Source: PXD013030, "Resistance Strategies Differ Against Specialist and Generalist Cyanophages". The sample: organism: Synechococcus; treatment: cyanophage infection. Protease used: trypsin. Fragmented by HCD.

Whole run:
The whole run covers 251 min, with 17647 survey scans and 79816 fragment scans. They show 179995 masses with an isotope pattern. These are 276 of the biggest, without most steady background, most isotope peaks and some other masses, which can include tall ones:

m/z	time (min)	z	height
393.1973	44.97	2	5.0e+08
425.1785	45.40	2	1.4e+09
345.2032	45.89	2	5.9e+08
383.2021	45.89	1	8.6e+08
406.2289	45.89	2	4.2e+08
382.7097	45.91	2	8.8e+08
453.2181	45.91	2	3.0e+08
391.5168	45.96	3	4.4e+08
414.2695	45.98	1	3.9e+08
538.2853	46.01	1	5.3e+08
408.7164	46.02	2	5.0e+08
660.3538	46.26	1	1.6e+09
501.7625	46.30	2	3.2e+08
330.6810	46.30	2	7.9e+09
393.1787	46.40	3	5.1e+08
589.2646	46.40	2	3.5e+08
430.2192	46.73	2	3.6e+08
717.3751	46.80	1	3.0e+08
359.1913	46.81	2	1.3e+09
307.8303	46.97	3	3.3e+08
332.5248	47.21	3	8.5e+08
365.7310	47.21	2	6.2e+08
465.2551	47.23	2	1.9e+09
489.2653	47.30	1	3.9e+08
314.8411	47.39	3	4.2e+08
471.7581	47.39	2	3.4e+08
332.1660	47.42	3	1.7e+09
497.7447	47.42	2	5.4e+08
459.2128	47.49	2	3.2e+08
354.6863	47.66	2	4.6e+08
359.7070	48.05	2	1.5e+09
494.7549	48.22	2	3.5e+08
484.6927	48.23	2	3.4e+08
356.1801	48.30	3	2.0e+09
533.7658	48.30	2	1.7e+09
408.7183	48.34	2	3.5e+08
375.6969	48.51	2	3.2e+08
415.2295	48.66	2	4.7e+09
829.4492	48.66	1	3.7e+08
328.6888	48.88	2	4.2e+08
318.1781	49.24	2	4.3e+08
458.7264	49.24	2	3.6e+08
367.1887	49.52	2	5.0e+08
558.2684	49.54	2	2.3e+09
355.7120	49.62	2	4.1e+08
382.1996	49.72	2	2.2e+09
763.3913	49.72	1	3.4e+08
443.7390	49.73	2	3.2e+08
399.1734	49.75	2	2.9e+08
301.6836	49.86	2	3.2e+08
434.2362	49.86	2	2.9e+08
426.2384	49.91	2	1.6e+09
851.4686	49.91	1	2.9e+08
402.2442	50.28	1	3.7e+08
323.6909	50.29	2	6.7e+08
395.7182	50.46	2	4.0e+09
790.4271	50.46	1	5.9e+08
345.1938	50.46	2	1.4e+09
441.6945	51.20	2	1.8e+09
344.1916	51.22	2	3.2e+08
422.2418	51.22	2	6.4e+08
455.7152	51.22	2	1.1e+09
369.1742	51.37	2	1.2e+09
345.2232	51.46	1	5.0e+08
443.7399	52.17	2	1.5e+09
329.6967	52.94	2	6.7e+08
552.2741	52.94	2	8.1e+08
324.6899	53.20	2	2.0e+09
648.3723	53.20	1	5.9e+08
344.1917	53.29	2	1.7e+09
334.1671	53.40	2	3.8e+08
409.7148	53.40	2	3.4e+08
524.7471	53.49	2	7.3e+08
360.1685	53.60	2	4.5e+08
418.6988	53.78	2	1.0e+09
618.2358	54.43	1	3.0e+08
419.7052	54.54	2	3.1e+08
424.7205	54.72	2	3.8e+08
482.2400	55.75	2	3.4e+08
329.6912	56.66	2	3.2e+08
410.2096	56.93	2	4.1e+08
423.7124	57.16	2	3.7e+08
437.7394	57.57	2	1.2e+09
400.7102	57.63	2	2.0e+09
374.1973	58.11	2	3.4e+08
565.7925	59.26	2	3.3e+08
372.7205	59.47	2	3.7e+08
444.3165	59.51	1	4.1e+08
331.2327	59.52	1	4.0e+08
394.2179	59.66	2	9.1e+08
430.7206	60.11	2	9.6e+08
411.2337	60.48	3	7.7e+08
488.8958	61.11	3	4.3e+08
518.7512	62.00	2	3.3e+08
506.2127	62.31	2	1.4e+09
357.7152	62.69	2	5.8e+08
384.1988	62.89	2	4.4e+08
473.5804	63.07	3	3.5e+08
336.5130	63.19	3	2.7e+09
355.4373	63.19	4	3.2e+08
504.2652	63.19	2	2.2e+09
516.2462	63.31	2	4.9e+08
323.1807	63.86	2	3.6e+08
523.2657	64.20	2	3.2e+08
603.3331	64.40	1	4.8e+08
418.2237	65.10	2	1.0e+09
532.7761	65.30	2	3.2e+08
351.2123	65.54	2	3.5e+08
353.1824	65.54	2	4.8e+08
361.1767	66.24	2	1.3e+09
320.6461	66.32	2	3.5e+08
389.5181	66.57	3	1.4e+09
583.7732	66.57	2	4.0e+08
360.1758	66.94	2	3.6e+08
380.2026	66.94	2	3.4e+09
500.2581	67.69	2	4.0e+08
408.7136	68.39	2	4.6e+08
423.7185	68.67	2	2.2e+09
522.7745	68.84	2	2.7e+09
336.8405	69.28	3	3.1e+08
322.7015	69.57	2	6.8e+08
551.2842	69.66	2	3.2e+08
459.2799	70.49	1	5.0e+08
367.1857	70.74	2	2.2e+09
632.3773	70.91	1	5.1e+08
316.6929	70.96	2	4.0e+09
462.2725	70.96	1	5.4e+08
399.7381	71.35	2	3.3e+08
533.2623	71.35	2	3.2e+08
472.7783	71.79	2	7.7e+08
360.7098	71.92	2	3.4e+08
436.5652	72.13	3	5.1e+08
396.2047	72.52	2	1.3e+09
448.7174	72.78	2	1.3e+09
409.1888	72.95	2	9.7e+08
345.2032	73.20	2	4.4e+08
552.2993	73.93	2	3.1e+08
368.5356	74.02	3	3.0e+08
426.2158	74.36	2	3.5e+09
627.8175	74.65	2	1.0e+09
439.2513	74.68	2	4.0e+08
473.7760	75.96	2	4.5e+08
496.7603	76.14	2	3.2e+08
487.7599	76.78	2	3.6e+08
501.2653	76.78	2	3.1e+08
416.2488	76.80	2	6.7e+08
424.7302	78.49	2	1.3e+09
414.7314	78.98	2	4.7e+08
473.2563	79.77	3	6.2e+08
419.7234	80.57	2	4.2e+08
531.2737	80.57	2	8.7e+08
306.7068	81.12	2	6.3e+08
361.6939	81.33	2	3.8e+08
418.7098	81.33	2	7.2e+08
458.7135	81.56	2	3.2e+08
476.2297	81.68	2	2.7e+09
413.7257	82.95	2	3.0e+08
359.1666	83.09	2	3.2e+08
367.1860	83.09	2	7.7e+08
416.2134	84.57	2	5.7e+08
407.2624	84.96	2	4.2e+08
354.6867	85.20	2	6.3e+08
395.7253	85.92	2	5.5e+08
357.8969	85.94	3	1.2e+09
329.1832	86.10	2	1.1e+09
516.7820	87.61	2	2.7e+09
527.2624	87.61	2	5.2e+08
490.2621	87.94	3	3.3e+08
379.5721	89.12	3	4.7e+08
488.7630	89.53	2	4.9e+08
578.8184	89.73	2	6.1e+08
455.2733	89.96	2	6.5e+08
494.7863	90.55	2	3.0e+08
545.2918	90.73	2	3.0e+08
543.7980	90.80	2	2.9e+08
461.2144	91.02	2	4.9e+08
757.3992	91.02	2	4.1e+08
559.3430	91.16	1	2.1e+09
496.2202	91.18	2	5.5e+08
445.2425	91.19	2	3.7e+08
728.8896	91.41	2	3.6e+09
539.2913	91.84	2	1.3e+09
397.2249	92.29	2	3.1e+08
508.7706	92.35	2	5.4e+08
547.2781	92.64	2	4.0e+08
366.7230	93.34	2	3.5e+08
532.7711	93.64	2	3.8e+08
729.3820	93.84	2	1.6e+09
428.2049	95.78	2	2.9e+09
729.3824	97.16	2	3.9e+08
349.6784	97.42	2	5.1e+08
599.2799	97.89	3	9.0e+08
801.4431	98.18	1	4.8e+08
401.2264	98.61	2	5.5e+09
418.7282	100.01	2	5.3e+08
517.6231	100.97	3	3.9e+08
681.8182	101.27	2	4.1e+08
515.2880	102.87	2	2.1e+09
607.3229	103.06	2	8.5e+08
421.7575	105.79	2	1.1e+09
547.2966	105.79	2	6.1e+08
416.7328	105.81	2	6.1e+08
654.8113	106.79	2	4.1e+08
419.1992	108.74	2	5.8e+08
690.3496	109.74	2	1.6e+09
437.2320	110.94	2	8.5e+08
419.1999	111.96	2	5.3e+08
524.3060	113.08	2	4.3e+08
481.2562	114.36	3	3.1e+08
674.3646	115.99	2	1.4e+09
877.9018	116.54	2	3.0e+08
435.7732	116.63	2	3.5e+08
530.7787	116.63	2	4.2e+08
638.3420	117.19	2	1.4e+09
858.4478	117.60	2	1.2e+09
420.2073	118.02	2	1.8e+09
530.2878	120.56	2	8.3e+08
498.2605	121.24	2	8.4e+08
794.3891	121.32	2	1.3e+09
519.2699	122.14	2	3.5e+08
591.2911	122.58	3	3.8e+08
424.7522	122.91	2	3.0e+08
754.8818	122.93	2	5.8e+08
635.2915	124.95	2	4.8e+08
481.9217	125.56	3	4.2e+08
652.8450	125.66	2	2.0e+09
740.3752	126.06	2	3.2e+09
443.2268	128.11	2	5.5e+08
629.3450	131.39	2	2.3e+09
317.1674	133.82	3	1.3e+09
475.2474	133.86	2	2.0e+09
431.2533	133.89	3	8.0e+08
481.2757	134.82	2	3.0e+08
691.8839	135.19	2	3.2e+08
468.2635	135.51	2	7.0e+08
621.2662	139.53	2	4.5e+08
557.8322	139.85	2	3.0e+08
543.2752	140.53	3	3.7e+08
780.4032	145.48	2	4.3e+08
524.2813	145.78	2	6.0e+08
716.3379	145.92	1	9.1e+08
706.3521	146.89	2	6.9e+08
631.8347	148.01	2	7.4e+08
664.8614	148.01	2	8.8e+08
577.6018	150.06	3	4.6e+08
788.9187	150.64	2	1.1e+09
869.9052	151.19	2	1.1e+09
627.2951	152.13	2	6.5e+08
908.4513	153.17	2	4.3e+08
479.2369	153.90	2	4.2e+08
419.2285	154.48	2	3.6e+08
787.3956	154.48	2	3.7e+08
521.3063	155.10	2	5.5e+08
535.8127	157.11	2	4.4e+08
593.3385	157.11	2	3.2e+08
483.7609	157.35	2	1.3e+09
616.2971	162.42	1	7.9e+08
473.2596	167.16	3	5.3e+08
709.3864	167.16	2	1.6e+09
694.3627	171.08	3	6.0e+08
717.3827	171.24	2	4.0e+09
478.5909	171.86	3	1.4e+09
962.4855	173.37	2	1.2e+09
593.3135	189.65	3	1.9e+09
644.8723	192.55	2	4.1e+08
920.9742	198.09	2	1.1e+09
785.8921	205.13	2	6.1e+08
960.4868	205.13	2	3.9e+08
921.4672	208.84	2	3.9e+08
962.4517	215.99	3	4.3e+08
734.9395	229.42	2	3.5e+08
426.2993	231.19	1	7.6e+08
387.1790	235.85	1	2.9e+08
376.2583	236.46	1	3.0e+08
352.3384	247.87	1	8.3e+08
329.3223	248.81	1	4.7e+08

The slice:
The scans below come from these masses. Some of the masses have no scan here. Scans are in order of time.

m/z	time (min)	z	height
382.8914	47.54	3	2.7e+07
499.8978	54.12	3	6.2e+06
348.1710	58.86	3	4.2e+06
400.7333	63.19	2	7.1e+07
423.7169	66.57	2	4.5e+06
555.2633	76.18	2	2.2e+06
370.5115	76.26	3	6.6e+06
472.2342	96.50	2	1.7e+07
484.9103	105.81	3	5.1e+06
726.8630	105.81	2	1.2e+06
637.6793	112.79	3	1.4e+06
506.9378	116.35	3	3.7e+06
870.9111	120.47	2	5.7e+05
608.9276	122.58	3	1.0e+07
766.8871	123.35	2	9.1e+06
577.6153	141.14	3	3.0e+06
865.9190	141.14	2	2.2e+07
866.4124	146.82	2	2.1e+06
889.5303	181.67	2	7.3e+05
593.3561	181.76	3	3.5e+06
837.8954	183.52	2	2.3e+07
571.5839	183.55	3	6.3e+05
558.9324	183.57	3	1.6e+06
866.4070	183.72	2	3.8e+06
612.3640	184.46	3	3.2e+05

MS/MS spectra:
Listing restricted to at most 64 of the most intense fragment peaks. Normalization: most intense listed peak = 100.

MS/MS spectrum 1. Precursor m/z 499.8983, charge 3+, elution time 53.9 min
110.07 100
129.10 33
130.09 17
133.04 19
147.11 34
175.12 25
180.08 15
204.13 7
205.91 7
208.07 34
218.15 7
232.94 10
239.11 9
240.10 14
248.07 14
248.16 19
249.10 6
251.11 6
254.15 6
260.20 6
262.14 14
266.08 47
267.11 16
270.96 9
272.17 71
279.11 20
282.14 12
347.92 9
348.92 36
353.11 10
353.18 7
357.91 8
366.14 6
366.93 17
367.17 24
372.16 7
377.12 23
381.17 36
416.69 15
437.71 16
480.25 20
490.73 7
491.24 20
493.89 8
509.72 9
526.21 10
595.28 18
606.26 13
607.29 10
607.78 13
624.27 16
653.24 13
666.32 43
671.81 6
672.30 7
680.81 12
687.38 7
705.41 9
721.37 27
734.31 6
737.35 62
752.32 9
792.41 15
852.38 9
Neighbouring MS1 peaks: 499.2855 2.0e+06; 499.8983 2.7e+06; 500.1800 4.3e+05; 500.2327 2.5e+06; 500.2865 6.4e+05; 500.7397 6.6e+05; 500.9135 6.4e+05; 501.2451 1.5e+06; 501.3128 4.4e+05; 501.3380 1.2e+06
Peak annotations: 175.12 = y1 +R; 480.25 = y4 +AYA; 595.28 = y5 +D; 666.32 = y6 +A; 737.35 = y7 +A; 437.71 = y8++ +H; 680.81 = y13++; 267.11 = b2 +HE; 624.27 = b6; 381.17 = b7++ +H; 416.69 = b8++ +A; 509.72 = b10++ +AD; 607.29 = y12-H2O++; 607.78 = y12-NH3++; 671.81 = y13-H2O++; 249.10 = b2-H2O; 606.26 = b6-H2O; 372.16 = b7-H2O++; 239.11 = a2; 367.17 = a3; 493.89 = parent-H2O+++; 110.07 = imm(H); 672.30 = y13-H2O++ 13C
Match: HEQAGTHAADAYAR, very strong

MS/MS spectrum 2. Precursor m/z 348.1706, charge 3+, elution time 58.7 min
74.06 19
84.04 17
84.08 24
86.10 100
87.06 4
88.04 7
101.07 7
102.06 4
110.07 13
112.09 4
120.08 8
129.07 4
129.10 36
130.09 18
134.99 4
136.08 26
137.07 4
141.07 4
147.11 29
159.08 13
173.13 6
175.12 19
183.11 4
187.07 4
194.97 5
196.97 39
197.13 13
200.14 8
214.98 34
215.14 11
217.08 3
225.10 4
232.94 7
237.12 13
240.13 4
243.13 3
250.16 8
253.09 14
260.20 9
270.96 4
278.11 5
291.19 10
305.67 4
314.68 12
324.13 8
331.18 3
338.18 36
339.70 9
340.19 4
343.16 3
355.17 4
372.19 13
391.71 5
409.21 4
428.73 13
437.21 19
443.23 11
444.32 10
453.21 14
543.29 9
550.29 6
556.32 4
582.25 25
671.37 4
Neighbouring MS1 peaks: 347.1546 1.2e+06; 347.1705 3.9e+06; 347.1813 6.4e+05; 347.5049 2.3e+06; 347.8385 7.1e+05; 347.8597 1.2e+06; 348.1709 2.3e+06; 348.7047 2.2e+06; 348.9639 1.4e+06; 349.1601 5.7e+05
Peak annotations: none made
Match: no peptide assigned

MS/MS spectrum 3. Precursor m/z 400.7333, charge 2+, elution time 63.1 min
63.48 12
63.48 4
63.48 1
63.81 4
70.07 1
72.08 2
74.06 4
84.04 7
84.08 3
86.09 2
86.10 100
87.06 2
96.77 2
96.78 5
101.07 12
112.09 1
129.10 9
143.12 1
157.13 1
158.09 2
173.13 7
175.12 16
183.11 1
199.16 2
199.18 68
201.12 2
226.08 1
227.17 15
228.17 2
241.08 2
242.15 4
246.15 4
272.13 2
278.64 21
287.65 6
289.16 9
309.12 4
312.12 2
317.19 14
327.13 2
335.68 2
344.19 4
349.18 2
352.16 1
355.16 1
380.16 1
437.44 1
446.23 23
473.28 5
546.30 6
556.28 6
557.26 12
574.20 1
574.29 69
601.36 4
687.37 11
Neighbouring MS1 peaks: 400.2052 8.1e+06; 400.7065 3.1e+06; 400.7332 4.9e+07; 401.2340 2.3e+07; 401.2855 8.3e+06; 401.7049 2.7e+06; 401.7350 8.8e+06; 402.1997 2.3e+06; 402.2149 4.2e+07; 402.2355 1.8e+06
Peak annotations: 175.12 = y1 +R; 246.15 = y2 +A; 317.19 = y3 +A; 446.23 = y4 +E; 574.29 = y5 +Q; 287.65 = y5++; 687.37 = y6 +L; 344.19 = y6++; 227.17 = b2 +LL; 158.09 = y1-NH3; 556.28 = y5-H2O; 557.26 = y5-NH3; 278.64 = y5-H2O++; 335.68 = y6-NH3++; 199.18 = a2; 242.15 = LQ internal; 84.04 = imm(E-H2O); 86.10 = imm(L/I); 101.07 = imm(Q); 112.09 = imm(R-NH3)
Match: LLQEAAR, very strong

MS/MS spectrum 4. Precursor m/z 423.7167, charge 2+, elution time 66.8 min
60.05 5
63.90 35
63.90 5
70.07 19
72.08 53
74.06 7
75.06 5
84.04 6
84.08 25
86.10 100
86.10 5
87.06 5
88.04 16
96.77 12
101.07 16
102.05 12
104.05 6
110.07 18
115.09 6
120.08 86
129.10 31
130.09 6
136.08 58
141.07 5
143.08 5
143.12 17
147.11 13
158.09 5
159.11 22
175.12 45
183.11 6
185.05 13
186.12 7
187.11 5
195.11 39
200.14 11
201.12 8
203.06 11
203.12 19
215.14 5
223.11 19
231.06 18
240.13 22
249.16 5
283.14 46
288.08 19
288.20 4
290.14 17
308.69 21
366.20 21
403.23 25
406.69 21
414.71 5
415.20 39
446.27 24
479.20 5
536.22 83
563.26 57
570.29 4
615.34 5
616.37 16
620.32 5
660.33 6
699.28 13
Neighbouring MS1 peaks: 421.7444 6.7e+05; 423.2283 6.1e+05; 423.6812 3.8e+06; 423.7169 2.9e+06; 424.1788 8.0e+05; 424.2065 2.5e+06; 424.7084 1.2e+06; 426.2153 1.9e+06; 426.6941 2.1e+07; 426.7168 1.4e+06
Peak annotations: none made
Match: unknown

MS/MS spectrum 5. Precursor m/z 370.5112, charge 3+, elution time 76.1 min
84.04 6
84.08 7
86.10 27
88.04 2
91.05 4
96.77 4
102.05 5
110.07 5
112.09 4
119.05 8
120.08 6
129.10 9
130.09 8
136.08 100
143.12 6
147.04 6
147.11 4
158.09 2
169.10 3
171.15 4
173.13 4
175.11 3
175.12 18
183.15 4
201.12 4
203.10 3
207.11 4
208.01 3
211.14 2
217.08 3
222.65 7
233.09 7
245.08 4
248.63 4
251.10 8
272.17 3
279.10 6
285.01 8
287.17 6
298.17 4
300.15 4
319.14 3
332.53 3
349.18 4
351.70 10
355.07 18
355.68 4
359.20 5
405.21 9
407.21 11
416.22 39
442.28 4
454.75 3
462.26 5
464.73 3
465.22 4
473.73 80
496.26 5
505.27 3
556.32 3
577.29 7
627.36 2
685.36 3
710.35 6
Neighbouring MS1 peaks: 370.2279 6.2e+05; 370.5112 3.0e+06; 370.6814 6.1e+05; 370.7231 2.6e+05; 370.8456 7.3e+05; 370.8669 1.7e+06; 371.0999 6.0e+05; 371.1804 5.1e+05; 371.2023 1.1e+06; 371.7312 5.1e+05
Peak annotations: 175.12 = y1 +R; 222.65 = y3++ +LR; 287.17 = y4++ +E; 351.70 = y5++ +E; 416.22 = y6++ +E; 473.73 = y7++ +D; 279.10 = b2 +YD; 158.09 = y1-NH3; 556.32 = y4-NH3; 685.36 = y5-NH3; 407.21 = y6-H2O++; 464.73 = y7-H2O++; 465.22 = y7-NH3++; 251.10 = a2; 217.08 = DE-CO internal; 245.08 = DE internal; 84.04 = imm(E-H2O); 86.10 = imm(L/I); 88.04 = imm(D); 102.05 = imm(E); 112.09 = imm(R-NH3); 136.08 = imm(Y)
Match: YDEEELRR, very strong

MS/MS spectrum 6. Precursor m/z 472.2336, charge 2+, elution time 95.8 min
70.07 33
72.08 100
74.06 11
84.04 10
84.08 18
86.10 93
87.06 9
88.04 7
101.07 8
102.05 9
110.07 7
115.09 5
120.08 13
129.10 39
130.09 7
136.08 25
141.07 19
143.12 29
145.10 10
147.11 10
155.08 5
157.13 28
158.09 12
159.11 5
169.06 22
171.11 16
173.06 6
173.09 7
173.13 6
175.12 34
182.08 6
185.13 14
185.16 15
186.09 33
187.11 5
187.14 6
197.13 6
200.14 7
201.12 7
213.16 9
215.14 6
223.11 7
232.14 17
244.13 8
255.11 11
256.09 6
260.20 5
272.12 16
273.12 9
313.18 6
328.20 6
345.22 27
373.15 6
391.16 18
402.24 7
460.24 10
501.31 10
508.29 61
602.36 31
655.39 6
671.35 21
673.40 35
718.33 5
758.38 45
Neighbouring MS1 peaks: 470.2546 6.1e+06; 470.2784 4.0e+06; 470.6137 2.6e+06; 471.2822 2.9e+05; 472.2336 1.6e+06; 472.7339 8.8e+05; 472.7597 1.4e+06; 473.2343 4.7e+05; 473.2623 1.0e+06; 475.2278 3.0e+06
Peak annotations: 175.12 = y1 +R; 232.14 = y2 +G; 345.22 = y3 +L; 508.29 = y4 +Y; 671.35 = y5 +Y; 758.38 = y6 +S; 186.09 = b2 +AN; 273.12 = b3 +S; 328.20 = y3-NH3; 169.06 = b2-NH3; 255.11 = b3-H2O; 256.09 = b3-NH3; 158.09 = a2; 86.10 = imm(L/I); 87.06 = imm(N); 136.08 = imm(Y)
Match: ANSYYLGR, very strong

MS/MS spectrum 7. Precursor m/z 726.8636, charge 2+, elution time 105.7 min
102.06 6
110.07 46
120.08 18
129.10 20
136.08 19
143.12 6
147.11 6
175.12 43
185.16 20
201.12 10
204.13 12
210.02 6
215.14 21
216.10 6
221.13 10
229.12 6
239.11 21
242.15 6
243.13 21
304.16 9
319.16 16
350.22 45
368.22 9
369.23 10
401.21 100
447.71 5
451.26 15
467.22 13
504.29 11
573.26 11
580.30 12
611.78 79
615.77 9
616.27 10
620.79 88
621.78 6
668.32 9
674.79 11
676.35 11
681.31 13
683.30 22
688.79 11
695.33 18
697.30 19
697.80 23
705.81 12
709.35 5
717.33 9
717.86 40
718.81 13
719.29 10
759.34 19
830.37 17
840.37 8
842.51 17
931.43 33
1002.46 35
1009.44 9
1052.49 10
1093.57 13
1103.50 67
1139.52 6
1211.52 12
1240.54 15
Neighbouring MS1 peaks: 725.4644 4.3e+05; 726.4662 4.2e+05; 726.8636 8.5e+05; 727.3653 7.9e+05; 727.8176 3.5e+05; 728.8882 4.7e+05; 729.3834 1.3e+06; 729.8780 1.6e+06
Peak annotations: 175.12 = y1 +R; 304.16 = y2 +E; 401.21 = y3 +P; 573.26 = y5 +GD; 759.34 = y6 +W; 830.37 = y7 +A; 931.43 = y8 +T; 1002.46 = y9 +A; 1103.50 = y10 +T; 620.79 = y11++ +H; 350.22 = b3 +VIH; 451.26 = b4 +T; 611.78 = y11-H2O++; 504.29 = b5-H2O; 185.16 = a2; 717.86 = parent-H2O++; 239.11 = HT internal; 102.06 = imm(E); 110.07 = imm(H)
Match: VIHTATAWGDPER, very strong

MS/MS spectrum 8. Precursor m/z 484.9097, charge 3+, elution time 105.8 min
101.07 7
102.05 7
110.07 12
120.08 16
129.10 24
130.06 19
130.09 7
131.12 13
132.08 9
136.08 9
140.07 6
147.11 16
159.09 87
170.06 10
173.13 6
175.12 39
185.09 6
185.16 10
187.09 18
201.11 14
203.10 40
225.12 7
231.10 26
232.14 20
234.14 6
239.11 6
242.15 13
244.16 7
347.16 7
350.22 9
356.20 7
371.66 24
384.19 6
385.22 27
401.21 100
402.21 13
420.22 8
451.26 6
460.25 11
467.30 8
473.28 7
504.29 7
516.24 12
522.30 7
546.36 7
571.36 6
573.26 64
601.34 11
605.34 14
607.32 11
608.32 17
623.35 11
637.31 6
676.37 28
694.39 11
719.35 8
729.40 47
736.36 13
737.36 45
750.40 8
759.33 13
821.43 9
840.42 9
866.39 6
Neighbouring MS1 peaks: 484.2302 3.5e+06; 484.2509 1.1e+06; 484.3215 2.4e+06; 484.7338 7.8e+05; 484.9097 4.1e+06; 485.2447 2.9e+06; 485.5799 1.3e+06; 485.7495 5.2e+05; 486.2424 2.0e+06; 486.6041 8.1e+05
The same neutral mass as scan 7, in a different charge state and at about the same time. Recurring here: that scan's b3, b4, y1, y3, y5 and y6.
Peak annotations: 175.12 = y1 +R; 401.21 = y3 +PE; 201.11 = y3++; 516.24 = y4 +D; 573.26 = y5 +G; 759.33 = y6 +W; 350.22 = b3 +VIH; 451.26 = b4 +T; 522.30 = b5 +A; 623.35 = b6 +T; 694.39 = b7 +A; 384.19 = y3-NH3; 371.66 = y6-NH3++; 504.29 = b5-H2O; 605.34 = b6-H2O; 676.37 = b7-H2O; 185.16 = a2; 239.11 = HT internal; 102.05 = imm(E); 110.07 = imm(H); 159.09 = imm(W)
Match: VIHTATAWGDPER, very strong

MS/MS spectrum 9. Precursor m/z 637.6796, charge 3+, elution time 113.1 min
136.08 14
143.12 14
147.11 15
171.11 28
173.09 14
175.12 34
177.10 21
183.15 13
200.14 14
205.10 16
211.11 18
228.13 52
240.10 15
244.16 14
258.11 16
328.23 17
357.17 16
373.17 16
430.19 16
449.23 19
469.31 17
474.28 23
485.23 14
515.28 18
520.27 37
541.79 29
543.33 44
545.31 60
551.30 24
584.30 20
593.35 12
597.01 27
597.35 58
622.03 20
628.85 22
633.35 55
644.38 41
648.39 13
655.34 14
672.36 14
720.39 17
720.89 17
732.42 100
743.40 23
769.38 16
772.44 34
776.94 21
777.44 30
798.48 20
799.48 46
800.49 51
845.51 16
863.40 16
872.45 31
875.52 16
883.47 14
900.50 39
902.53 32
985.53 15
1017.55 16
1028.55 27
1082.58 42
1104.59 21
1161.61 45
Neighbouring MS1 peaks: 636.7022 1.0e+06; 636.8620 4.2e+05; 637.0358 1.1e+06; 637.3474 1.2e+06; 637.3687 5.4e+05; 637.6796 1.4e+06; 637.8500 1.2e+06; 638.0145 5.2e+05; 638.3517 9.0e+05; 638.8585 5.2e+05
Peak annotations: none made
Match: none found

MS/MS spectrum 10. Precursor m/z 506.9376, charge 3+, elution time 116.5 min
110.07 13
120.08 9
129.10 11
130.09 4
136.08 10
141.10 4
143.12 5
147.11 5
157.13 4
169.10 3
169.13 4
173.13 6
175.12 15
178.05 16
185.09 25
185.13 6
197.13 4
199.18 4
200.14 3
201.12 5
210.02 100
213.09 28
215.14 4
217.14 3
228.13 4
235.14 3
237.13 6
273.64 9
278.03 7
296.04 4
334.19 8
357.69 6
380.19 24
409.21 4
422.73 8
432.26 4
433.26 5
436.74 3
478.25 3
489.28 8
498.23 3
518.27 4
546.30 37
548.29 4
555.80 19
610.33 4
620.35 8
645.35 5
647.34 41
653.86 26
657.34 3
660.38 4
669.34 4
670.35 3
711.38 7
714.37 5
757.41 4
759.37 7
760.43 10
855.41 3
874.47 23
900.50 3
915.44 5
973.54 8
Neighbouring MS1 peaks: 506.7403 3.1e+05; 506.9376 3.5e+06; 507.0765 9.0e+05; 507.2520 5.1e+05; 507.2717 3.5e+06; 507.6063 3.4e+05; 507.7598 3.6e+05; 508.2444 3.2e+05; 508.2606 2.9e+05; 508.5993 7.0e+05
Peak annotations: 175.12 = y1 +R; 432.26 = y4 +GVT; 489.28 = y5 +G; 546.30 = y6 +G; 647.34 = y7 +T; 760.43 = y8 +I; 874.47 = y9 +N; 973.54 = y10 +V; 555.80 = y11++ +H; 653.86 = y13++ +PV; 711.38 = y14++ +D; 213.09 = b2 +PD; 409.21 = b4 +PV; 273.64 = b5++ +H; 759.37 = b7 +VN; 380.19 = b7++; 436.74 = b8++ +I; 478.25 = b9-H2O++; 185.09 = a2; 169.13 = PV-CO internal; 173.13 = VT-CO internal; 197.13 = PV internal; 200.14 = NI-CO internal; 201.12 = VT internal; 215.14 = IT internal; 228.13 = NI internal; 237.13 = VH internal; 334.19 = PVH internal; 433.26 = PVHV internal; 660.38 = PVHVNI internal; 110.07 = imm(H)
Match: PDPVHVNITGGGVTR, very strong

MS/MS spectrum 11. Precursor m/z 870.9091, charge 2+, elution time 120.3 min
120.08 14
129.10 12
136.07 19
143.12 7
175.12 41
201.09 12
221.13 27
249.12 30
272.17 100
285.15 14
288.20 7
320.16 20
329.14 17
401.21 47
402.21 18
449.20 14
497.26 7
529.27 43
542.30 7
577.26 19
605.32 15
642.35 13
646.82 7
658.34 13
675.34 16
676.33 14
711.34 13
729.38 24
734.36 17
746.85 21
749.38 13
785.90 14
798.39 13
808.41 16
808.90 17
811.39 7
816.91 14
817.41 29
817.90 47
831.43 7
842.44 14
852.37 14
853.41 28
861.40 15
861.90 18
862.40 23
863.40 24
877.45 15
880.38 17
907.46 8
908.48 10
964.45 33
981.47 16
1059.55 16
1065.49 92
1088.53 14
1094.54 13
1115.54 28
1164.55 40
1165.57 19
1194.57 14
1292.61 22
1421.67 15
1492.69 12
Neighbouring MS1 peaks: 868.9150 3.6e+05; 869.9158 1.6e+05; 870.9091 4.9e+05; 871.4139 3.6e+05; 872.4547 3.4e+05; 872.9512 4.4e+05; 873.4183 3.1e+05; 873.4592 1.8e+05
Peak annotations: 175.12 = y1 +R; 605.32 = y4 +MNK[Carbamidomethyl]; 734.36 = y5 +E; 863.40 = y6 +E; 964.45 = y7 +T; 1065.49 = y8 +T; 1164.55 = y9 +V; 1292.61 = y10 +Q; 646.82 = y10++; 1421.67 = y11 +E; 711.34 = y11++; 1492.69 = y12 +A; 746.85 = y12++; 249.12 = b2 +TF; 320.16 = b3 +A; 449.20 = b4 +E; 577.26 = b5 +Q; 676.33 = b6 +V; 811.39 = y13-H2O++; 861.40 = b8-NH3; 221.13 = a2; 861.90 = parent-H2O++; 862.40 = parent-NH3++; 201.09 = AE internal; 329.14 = AEQ internal; 120.08 = imm(F)
Match: TFAEQVTTEEMNK[Carbamidomethyl]R, weak or TFAEQVTTEEM[Carbamidomethyl]NKR, very weak

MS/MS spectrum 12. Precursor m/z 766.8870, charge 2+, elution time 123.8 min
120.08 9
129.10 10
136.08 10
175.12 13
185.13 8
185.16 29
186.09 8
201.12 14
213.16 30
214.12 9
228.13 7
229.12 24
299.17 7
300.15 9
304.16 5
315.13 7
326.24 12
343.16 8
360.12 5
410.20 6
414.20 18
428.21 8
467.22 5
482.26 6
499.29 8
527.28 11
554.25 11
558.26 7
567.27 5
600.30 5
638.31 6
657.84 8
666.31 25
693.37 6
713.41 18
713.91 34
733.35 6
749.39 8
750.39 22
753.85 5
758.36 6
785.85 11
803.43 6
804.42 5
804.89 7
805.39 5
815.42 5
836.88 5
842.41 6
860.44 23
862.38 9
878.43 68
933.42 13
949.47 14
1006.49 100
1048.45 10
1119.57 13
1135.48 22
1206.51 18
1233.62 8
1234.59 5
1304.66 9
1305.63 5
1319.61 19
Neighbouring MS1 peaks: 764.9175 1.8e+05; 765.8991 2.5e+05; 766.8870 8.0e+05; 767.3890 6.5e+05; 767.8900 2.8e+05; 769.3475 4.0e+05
Peak annotations: 304.16 = y2 +RE; 467.22 = y3 +Y; 554.25 = y4 +S; 878.43 = y7 +PQV; 949.47 = y8 +A; 1006.49 = y9 +G; 1119.57 = y10 +I; 1233.62 = y11 +N; 1304.66 = y12 +A; 229.12 = b2 +VE; 300.15 = b3 +A; 414.20 = b4 +N; 527.28 = b5 +I; 693.37 = b13++; 567.27 = b6-NH3; 638.31 = b7-NH3; 201.12 = a2; 499.29 = a5; 186.09 = AN internal; 228.13 = NI internal; 299.17 = ANI internal; 315.13 = EAN internal; 428.21 = EANI internal; 136.08 = imm(Y)
Match: VEANIGAPQVSYRE, very strong

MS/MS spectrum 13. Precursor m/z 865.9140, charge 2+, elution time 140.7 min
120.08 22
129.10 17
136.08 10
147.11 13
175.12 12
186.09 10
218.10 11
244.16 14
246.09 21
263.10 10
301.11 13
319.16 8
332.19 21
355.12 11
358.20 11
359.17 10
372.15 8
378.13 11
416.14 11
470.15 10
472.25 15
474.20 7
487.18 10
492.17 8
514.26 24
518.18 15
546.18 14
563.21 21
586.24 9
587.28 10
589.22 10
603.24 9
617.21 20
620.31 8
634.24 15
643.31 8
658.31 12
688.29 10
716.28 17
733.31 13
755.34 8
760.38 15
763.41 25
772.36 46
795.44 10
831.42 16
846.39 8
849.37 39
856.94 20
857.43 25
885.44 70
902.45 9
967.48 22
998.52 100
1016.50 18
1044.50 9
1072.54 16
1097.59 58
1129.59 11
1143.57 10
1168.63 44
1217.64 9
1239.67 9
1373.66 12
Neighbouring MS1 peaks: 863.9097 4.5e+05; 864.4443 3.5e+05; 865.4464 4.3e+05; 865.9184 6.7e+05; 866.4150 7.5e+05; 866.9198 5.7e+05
Peak annotations: 147.11 = y1 +K; 244.16 = y2 +P; 358.20 = y3 +N; 472.25 = y4 +N; 587.28 = y5 +D; 658.31 = y6 +A; 772.36 = y7 +N; 885.44 = y8 +I; 998.52 = y9 +I; 1097.59 = y10 +V; 1168.63 = y11 +A; 1239.67 = y12 +A; 263.10 = b2 +FD; 378.13 = b3 +D; 492.17 = b4 +N; 563.21 = b5 +A; 634.24 = b6 +A; 733.31 = b7 +V; 846.39 = b8 +I; 129.10 = y1-H2O; 546.18 = b5-NH3; 617.21 = b6-NH3; 716.28 = b7-NH3; 186.09 = NA internal; 301.11 = DNA internal; 372.15 = DNAA internal; 416.14 = DDNA internal; 120.08 = imm(F)
Match: FDDNAAVIINADNNPK, strong

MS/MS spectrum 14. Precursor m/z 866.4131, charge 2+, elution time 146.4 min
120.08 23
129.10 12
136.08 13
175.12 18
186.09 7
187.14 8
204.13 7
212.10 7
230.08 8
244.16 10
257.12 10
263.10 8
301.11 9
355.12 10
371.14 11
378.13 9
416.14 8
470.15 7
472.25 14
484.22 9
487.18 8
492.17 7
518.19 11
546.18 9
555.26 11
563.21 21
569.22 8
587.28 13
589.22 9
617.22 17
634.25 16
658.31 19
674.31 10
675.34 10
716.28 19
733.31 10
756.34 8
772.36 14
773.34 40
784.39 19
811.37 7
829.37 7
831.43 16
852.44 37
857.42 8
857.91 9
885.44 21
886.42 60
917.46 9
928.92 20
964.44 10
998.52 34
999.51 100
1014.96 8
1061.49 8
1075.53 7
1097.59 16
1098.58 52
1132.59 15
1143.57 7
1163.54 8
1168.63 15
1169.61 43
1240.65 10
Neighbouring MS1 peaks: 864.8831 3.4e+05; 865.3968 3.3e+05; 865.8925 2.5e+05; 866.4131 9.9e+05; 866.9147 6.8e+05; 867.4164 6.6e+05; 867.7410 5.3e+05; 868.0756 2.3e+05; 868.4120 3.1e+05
Relative to scan 13, this peptide measures about 1.00 Da heavier. The peaks in common include scan 13's b4, b5, b6, b7, y2, y4, y5 and y6. Moved by the same mass: that scan's y7 to 773.34, y8 to 886.42, y9 to 999.51, y10 to 1098.58, y11 to 1169.61.
Peak annotations: 244.16 = y2 +PK; 472.25 = y4 +NN; 587.28 = y5 +D; 658.31 = y6 +A; 773.34 = y7 +N[Deamidated]; 886.42 = y8 +I; 999.51 = y9 +I; 1098.58 = y10 +V; 1169.61 = y11 +A; 1240.65 = y12 +A; 263.10 = b2 +FD; 378.13 = b3 +D; 492.17 = b4 +N; 563.21 = b5 +A; 634.25 = b6 +A; 733.31 = b7 +V; 129.10 = y1-H2O; 546.18 = b5-NH3; 617.22 = b6-NH3; 716.28 = b7-NH3; 829.37 = b8-NH3; 186.09 = NA internal; 212.10 = NP internal; 230.08 = DN internal; 257.12 = NAA internal; 301.11 = DNA internal; 416.14 = DDNA internal; 120.08 = imm(F)
Match: FDDNAAVIIN[Deamidated]ADNNPK, very strong

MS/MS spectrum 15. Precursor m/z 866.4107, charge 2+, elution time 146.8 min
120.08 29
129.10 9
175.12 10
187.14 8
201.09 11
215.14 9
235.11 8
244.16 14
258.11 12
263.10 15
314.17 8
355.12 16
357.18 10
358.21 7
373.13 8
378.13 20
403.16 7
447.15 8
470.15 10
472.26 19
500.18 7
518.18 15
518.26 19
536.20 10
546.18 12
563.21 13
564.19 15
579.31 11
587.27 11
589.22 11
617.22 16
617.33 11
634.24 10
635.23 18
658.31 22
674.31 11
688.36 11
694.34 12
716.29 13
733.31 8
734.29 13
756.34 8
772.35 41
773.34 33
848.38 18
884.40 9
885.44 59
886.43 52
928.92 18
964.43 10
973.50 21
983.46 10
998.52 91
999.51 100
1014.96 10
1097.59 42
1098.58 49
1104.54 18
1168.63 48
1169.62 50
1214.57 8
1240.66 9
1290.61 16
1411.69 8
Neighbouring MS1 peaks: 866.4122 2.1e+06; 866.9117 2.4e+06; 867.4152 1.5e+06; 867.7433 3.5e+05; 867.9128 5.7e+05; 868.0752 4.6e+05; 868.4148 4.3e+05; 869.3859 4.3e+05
The same precursor as scan 14 and at about the same time. A modification may sit on another residue here, which would move the fragments between the two sites. Shared peaks include that scan's b2, b3, y2, y5 and y6.
Peak annotations: 244.16 = y2 +PK; 358.21 = y3 +N; 587.27 = y5 +DN; 658.31 = y6 +A; 772.35 = y7 +N; 885.44 = y8 +I; 998.52 = y9 +I; 1097.59 = y10 +V; 1168.63 = y11 +A; 263.10 = b2 +FD; 378.13 = b3 +D; 564.19 = b5 +N[Deamidated]A; 635.23 = b6 +A; 734.29 = b7 +V; 129.10 = y1-H2O; 546.18 = b5-H2O; 617.22 = b6-H2O; 716.29 = b7-H2O; 235.11 = a2; 536.20 = a5; 258.11 = N[Deamidated]AA internal; 357.18 = N[Deamidated]AAV internal; 373.13 = DN[Deamidated]AA internal; 120.08 = imm(F); 1169.62 = y11 13C
Match: FDDN[Deamidated]AAVIINADNNPK, moderate

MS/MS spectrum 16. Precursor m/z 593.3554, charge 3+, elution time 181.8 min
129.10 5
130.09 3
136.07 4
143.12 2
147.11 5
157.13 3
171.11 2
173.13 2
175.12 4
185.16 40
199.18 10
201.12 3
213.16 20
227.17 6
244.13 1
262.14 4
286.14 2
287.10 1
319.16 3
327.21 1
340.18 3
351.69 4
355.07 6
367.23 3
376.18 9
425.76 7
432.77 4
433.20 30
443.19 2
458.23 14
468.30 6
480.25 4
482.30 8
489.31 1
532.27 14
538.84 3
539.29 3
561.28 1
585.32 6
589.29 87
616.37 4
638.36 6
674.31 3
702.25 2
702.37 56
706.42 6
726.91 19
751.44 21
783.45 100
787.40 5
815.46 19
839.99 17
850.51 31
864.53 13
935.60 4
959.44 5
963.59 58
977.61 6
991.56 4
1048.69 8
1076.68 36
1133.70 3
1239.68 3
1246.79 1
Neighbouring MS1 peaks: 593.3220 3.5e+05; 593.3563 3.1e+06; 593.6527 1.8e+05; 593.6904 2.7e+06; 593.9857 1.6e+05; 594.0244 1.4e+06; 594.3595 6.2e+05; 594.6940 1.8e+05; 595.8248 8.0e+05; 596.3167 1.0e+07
Peak annotations: 147.11 = y1 +K; 262.14 = y2 +D; 319.16 = y3 +G; 376.18 = y4 +G; 433.20 = y5 +G; 532.27 = y6 +V; 589.29 = y7 +G; 702.37 = y8 +I; 351.69 = y8++; 815.46 = y9 +I; 1239.68 = y13; 726.91 = y15++ +GR; 783.45 = y16++ +L; 839.99 = y17++ +L; 213.16 = b2 +VL; 751.44 = b7; 850.51 = b8 +V; 425.76 = b8++; 963.59 = b9 +L; 482.30 = b9++; 1076.68 = b10 +I; 538.84 = b10++; 1246.79 = b12 +IG; 129.10 = y1-H2O; 130.09 = y1-NH3; 244.13 = y2-H2O; 286.14 = y7-H2O++; 185.16 = a2; 935.60 = a9; 143.12 = LG-CO internal; 171.11 = LG internal; 199.18 = LL-CO internal; 227.17 = LL internal; 287.10 = GGGD internal; 327.21 = LGR internal
Match: VLLGRPDVLIIGVGGGDK, very strong

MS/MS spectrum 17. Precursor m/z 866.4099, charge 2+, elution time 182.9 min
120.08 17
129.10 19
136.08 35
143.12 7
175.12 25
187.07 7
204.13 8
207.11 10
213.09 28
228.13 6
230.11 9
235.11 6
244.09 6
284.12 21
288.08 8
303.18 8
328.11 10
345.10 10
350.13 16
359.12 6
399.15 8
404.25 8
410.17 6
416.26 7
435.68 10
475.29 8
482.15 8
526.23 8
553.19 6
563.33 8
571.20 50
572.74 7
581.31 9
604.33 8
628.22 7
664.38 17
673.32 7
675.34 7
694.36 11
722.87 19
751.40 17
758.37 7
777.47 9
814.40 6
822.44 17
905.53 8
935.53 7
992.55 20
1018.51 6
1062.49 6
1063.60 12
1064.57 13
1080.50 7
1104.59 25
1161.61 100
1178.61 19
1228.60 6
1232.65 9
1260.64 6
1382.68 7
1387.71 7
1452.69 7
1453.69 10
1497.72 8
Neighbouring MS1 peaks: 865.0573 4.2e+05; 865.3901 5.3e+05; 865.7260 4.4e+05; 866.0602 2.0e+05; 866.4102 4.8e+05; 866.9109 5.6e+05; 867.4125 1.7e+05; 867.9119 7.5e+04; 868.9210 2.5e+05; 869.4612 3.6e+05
Peak annotations: none made
Match: no peptide assigned

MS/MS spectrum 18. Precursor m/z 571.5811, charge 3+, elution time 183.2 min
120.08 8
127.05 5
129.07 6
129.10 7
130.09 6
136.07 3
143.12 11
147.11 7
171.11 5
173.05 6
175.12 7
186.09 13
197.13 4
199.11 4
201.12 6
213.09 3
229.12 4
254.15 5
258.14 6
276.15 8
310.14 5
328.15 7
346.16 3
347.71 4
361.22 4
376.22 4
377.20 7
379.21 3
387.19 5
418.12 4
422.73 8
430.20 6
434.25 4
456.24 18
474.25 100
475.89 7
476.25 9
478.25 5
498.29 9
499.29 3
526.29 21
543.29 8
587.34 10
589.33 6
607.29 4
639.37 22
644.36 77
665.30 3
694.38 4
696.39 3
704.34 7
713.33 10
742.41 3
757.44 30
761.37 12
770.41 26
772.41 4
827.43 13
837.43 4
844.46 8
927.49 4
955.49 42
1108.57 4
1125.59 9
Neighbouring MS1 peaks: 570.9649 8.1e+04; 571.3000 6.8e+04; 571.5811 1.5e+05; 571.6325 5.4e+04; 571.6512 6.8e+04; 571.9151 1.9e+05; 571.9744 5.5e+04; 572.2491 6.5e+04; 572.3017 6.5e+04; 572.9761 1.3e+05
Peak annotations: 147.11 = y1 +K; 694.38 = y6; 607.29 = y11++; 713.33 = y13++ +PD; 475.89 = y13+++; 173.05 = b2 +GD; 129.10 = y1-H2O; 130.09 = y1-NH3; 201.12 = y4-NH3++; 120.08 = imm(F)
Match: GDDPDAPELAFEASLK + a calcium ion in place of two protons (+37.947 Da) (site open), weak

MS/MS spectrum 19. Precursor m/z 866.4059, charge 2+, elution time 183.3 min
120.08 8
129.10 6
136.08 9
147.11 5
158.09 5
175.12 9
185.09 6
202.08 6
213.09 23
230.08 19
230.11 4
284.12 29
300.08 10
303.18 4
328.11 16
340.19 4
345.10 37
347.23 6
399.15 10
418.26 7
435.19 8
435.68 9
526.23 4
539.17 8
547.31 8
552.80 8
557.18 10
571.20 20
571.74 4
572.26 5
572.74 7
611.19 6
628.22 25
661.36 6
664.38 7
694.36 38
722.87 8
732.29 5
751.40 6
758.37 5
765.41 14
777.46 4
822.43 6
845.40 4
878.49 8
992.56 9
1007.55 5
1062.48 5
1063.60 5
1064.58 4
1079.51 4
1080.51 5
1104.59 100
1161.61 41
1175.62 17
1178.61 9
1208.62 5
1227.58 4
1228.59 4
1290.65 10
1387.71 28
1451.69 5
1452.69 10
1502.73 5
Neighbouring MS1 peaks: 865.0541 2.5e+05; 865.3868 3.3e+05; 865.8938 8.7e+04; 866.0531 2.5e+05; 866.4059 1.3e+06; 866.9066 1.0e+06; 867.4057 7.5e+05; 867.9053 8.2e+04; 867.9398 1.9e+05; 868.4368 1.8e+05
Peak annotations: 147.11 = y1 +K; 347.23 = y3 +SL; 418.26 = y4 +A; 547.31 = y5 +E; 765.41 = y7 +AF; 878.49 = y8 +L; 1104.59 = y10 +PE; 552.80 = y10++; 1175.62 = y11 +A; 1290.65 = y12 +D; 1387.71 = y13 +P; 694.36 = y13++; 1502.73 = y14 +D; 230.08 = b2 +[Carbamidomethyl]-GD; 345.10 = b3 +D; 557.18 = b5 +PD; 628.22 = b6 +A; 129.10 = y1-H2O; 539.17 = b5-H2O; 202.08 = a2; 185.09 = DP-CO internal; 213.09 = DP internal; 284.12 = PDA internal; 328.11 = DDP internal; 399.15 = DPDA internal; 435.19 = FEAS internal; 120.08 = imm(F)
Match: [Carbamidomethyl]-GDDPDAPELAFEASLK, weak or GD[Carbamidomethyl]DPDAPELAFEASLK, very weak

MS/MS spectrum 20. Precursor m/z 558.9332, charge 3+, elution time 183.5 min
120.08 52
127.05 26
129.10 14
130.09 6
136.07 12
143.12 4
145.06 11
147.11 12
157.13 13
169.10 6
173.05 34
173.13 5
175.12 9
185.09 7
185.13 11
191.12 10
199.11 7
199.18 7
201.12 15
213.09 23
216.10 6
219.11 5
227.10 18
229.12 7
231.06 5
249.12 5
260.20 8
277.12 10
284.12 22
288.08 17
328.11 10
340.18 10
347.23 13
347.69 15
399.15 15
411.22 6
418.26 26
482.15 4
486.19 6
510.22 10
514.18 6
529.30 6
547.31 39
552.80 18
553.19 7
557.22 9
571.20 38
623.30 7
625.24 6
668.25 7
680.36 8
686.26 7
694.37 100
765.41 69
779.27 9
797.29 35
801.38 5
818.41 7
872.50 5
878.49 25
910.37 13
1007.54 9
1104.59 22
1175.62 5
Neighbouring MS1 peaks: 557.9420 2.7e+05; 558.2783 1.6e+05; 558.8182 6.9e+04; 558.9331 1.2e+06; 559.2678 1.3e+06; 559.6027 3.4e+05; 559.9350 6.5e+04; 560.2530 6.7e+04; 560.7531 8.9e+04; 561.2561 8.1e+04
Peak annotations: 147.11 = y1 +K; 260.20 = y2 +L; 347.23 = y3 +S; 418.26 = y4 +A; 547.31 = y5 +E; 694.37 = y6 +F; 347.69 = y6++; 765.41 = y7 +A; 878.49 = y8 +L; 1007.54 = y9 +E; 1104.59 = y10 +P; 552.80 = y10++; 1175.62 = y11 +A; 173.05 = b2 +GD; 288.08 = b3 +D; 571.20 = b6 +PDA; 668.25 = b7 +P; 797.29 = b8 +E; 910.37 = b9 +L; 129.10 = y1-H2O; 130.09 = y1-NH3; 201.12 = y4-NH3++; 529.30 = y5-H2O; 482.15 = b5-H2O; 553.19 = b6-H2O; 145.06 = a2; 157.13 = LA-CO internal; 169.10 = AP internal; 185.09 = DP-CO internal; 185.13 = LA internal; 191.12 = AF-CO internal; 199.11 = PE-CO internal; 213.09 = DP internal; 219.11 = AF internal; 227.10 = PE internal; 231.06 = DD internal; 249.12 = FE-CO internal; 277.12 = FE internal; 284.12 = PDA internal; 328.11 = DDP internal; 340.18 = PEL internal; 399.15 = DPDA internal; 411.22 = APEL internal; 510.22 = PDAPE internal; 623.30 = PDAPEL internal; 120.08 = imm(F)
Match: GDDPDAPELAFEASLK, very strong

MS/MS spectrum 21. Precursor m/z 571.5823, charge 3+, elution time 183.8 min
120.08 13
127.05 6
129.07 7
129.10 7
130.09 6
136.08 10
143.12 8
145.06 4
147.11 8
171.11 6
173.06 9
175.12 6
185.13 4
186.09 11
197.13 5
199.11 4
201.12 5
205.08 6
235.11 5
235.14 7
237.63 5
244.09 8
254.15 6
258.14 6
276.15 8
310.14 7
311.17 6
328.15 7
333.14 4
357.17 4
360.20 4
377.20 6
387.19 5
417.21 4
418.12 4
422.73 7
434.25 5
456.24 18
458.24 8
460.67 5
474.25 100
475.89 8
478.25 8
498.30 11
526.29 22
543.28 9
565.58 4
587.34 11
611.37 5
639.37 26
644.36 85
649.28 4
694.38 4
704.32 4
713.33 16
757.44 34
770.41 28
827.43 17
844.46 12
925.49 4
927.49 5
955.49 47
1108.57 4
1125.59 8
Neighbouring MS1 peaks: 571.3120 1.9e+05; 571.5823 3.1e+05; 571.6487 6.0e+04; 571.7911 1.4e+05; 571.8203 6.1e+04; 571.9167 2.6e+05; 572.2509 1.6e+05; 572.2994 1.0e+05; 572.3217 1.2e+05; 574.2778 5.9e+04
Peak annotations: 147.11 = y1 +K; 694.38 = y6; 713.33 = y13++; 475.89 = y13+++; 173.06 = b2 +GD; 129.10 = y1-H2O; 130.09 = y1-NH3; 201.12 = y4-NH3++; 704.32 = y13-H2O++; 145.06 = a2; 565.58 = parent-H2O+++; 120.08 = imm(F)
Match: GDDPDAPELAFEASLK with a calcium ion in place of two protons (+37.947 Da); the site is not settled, very weak

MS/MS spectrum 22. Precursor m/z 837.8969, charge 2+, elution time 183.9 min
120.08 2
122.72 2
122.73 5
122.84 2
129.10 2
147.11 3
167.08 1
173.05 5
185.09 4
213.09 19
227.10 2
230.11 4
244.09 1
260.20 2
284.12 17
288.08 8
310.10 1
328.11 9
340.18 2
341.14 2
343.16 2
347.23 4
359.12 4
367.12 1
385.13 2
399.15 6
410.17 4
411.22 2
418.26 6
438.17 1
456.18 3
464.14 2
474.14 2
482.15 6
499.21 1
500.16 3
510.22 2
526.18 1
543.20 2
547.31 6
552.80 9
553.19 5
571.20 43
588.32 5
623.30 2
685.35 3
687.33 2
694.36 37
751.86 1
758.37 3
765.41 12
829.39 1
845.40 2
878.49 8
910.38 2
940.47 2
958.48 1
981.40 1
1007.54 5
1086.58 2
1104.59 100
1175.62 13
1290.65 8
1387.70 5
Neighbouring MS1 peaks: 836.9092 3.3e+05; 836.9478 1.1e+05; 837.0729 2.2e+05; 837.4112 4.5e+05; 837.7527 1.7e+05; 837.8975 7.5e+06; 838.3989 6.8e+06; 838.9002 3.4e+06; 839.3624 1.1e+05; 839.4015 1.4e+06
The same neutral mass as scan 20, at another charge and at about the same time. Shared peaks include that scan's y4, y5, y7, y8, y9, y10, y10++ and y11.
Peak annotations: 147.11 = y1 +K; 260.20 = y2 +L; 347.23 = y3 +S; 418.26 = y4 +A; 547.31 = y5 +E; 765.41 = y7 +AF; 878.49 = y8 +L; 1007.54 = y9 +E; 1104.59 = y10 +P; 552.80 = y10++; 1175.62 = y11 +A; 588.32 = y11++; 1290.65 = y12 +D; 1387.70 = y13 +P; 694.36 = y13++; 751.86 = y14++ +D; 173.05 = b2 +GD; 288.08 = b3 +D; 385.13 = b4 +P; 500.16 = b5 +D; 571.20 = b6 +A; 910.38 = b9 +PEL; 981.40 = b10 +A; 129.10 = y1-H2O; 1086.58 = y10-H2O; 685.35 = y13-H2O++; 367.12 = b4-H2O; 482.15 = b5-H2O; 553.19 = b6-H2O; 543.20 = a6; 185.09 = DP-CO internal; 213.09 = DP internal; 227.10 = PE internal; 284.12 = PDA internal; 328.11 = DDP internal; 340.18 = PEL internal; 399.15 = DPDA internal; 411.22 = APEL internal; 510.22 = PDAPE internal; 623.30 = PDAPEL internal; 687.33 = PELAFE internal; 120.08 = imm(F)
Match: GDDPDAPELAFEASLK, very strong

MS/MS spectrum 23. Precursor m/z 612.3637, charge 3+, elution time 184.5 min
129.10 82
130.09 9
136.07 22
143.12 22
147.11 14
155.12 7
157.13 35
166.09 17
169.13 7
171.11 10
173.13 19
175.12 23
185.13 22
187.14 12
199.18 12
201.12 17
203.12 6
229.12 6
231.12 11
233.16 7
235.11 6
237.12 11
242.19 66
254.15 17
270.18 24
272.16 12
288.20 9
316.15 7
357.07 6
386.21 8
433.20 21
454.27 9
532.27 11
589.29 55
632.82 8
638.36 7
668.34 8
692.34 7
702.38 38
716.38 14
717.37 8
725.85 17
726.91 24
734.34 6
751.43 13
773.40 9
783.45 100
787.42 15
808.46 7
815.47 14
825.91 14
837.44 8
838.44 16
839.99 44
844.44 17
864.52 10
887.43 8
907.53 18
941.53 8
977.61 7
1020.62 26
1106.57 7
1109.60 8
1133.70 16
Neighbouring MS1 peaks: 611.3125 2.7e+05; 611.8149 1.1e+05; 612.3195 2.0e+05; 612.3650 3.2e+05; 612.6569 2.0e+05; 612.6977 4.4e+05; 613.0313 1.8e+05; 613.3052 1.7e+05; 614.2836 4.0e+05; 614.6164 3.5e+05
Compared with scan 16, this peptide measures about 57.02 Da heavier. Shared peaks include scan 16's y5, y6, y7, y8, y9, y15++, y16++ and y17++. Shifted by that mass, divided by the ion's charge: that scan's b2 to 270.18, b7 to 808.46, b8 to 907.53, b8++ to 454.27, b9 to 1020.62.
Peak annotations: 147.11 = y1 +K; 433.20 = y5; 532.27 = y6 +V; 589.29 = y7 +G; 702.38 = y8 +I; 815.47 = y9 +I; 726.91 = y15++; 783.45 = y16++ +L; 839.99 = y17++ +L; 270.18 = b2 +[Carbamidomethyl]-VL; 808.46 = b7; 907.53 = b8 +V; 454.27 = b8++; 1020.62 = b9 +L; 1133.70 = b10 +I; 130.09 = y1-NH3; 129.10 = a1; 242.19 = a2; 143.12 = LG-CO internal; 171.11 = LG internal
Match: [Carbamidomethyl]-VLLGRPDVLIIGVGGGDK, moderate

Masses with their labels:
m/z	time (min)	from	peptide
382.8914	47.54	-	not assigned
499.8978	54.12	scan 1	HEQAGTHAADAYAR
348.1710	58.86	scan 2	not assigned
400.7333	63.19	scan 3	LLQEAAR
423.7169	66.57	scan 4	not assigned
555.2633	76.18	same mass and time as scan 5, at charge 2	YDEEELRR
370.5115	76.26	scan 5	YDEEELRR
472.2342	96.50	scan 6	ANSYYLGR
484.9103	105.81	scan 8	VIHTATAWGDPER
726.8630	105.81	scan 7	VIHTATAWGDPER
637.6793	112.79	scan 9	not assigned
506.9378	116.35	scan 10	PDPVHVNITGGGVTR
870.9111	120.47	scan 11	TFAEQVTTEEMNK[Carbamidomethyl]R (uncertain)
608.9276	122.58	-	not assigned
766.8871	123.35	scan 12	VEANIGAPQVSYRE
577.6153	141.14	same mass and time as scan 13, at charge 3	FDDNAAVIINADNNPK
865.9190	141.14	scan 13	FDDNAAVIINADNNPK
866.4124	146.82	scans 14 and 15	FDDNAAVIIN[Deamidated]ADNNPK
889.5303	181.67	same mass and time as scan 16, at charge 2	VLLGRPDVLIIGVGGGDK
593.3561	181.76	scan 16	VLLGRPDVLIIGVGGGDK
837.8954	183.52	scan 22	GDDPDAPELAFEASLK
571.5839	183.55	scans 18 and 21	GDDPDAPELAFEASLK + a calcium ion in place of two protons (+37.947 Da) (site open) (only a guess)
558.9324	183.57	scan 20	GDDPDAPELAFEASLK
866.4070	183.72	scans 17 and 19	[Carbamidomethyl]-GDDPDAPELAFEASLK (uncertain)
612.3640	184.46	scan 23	[Carbamidomethyl]-VLLGRPDVLIIGVGGGDK (uncertain)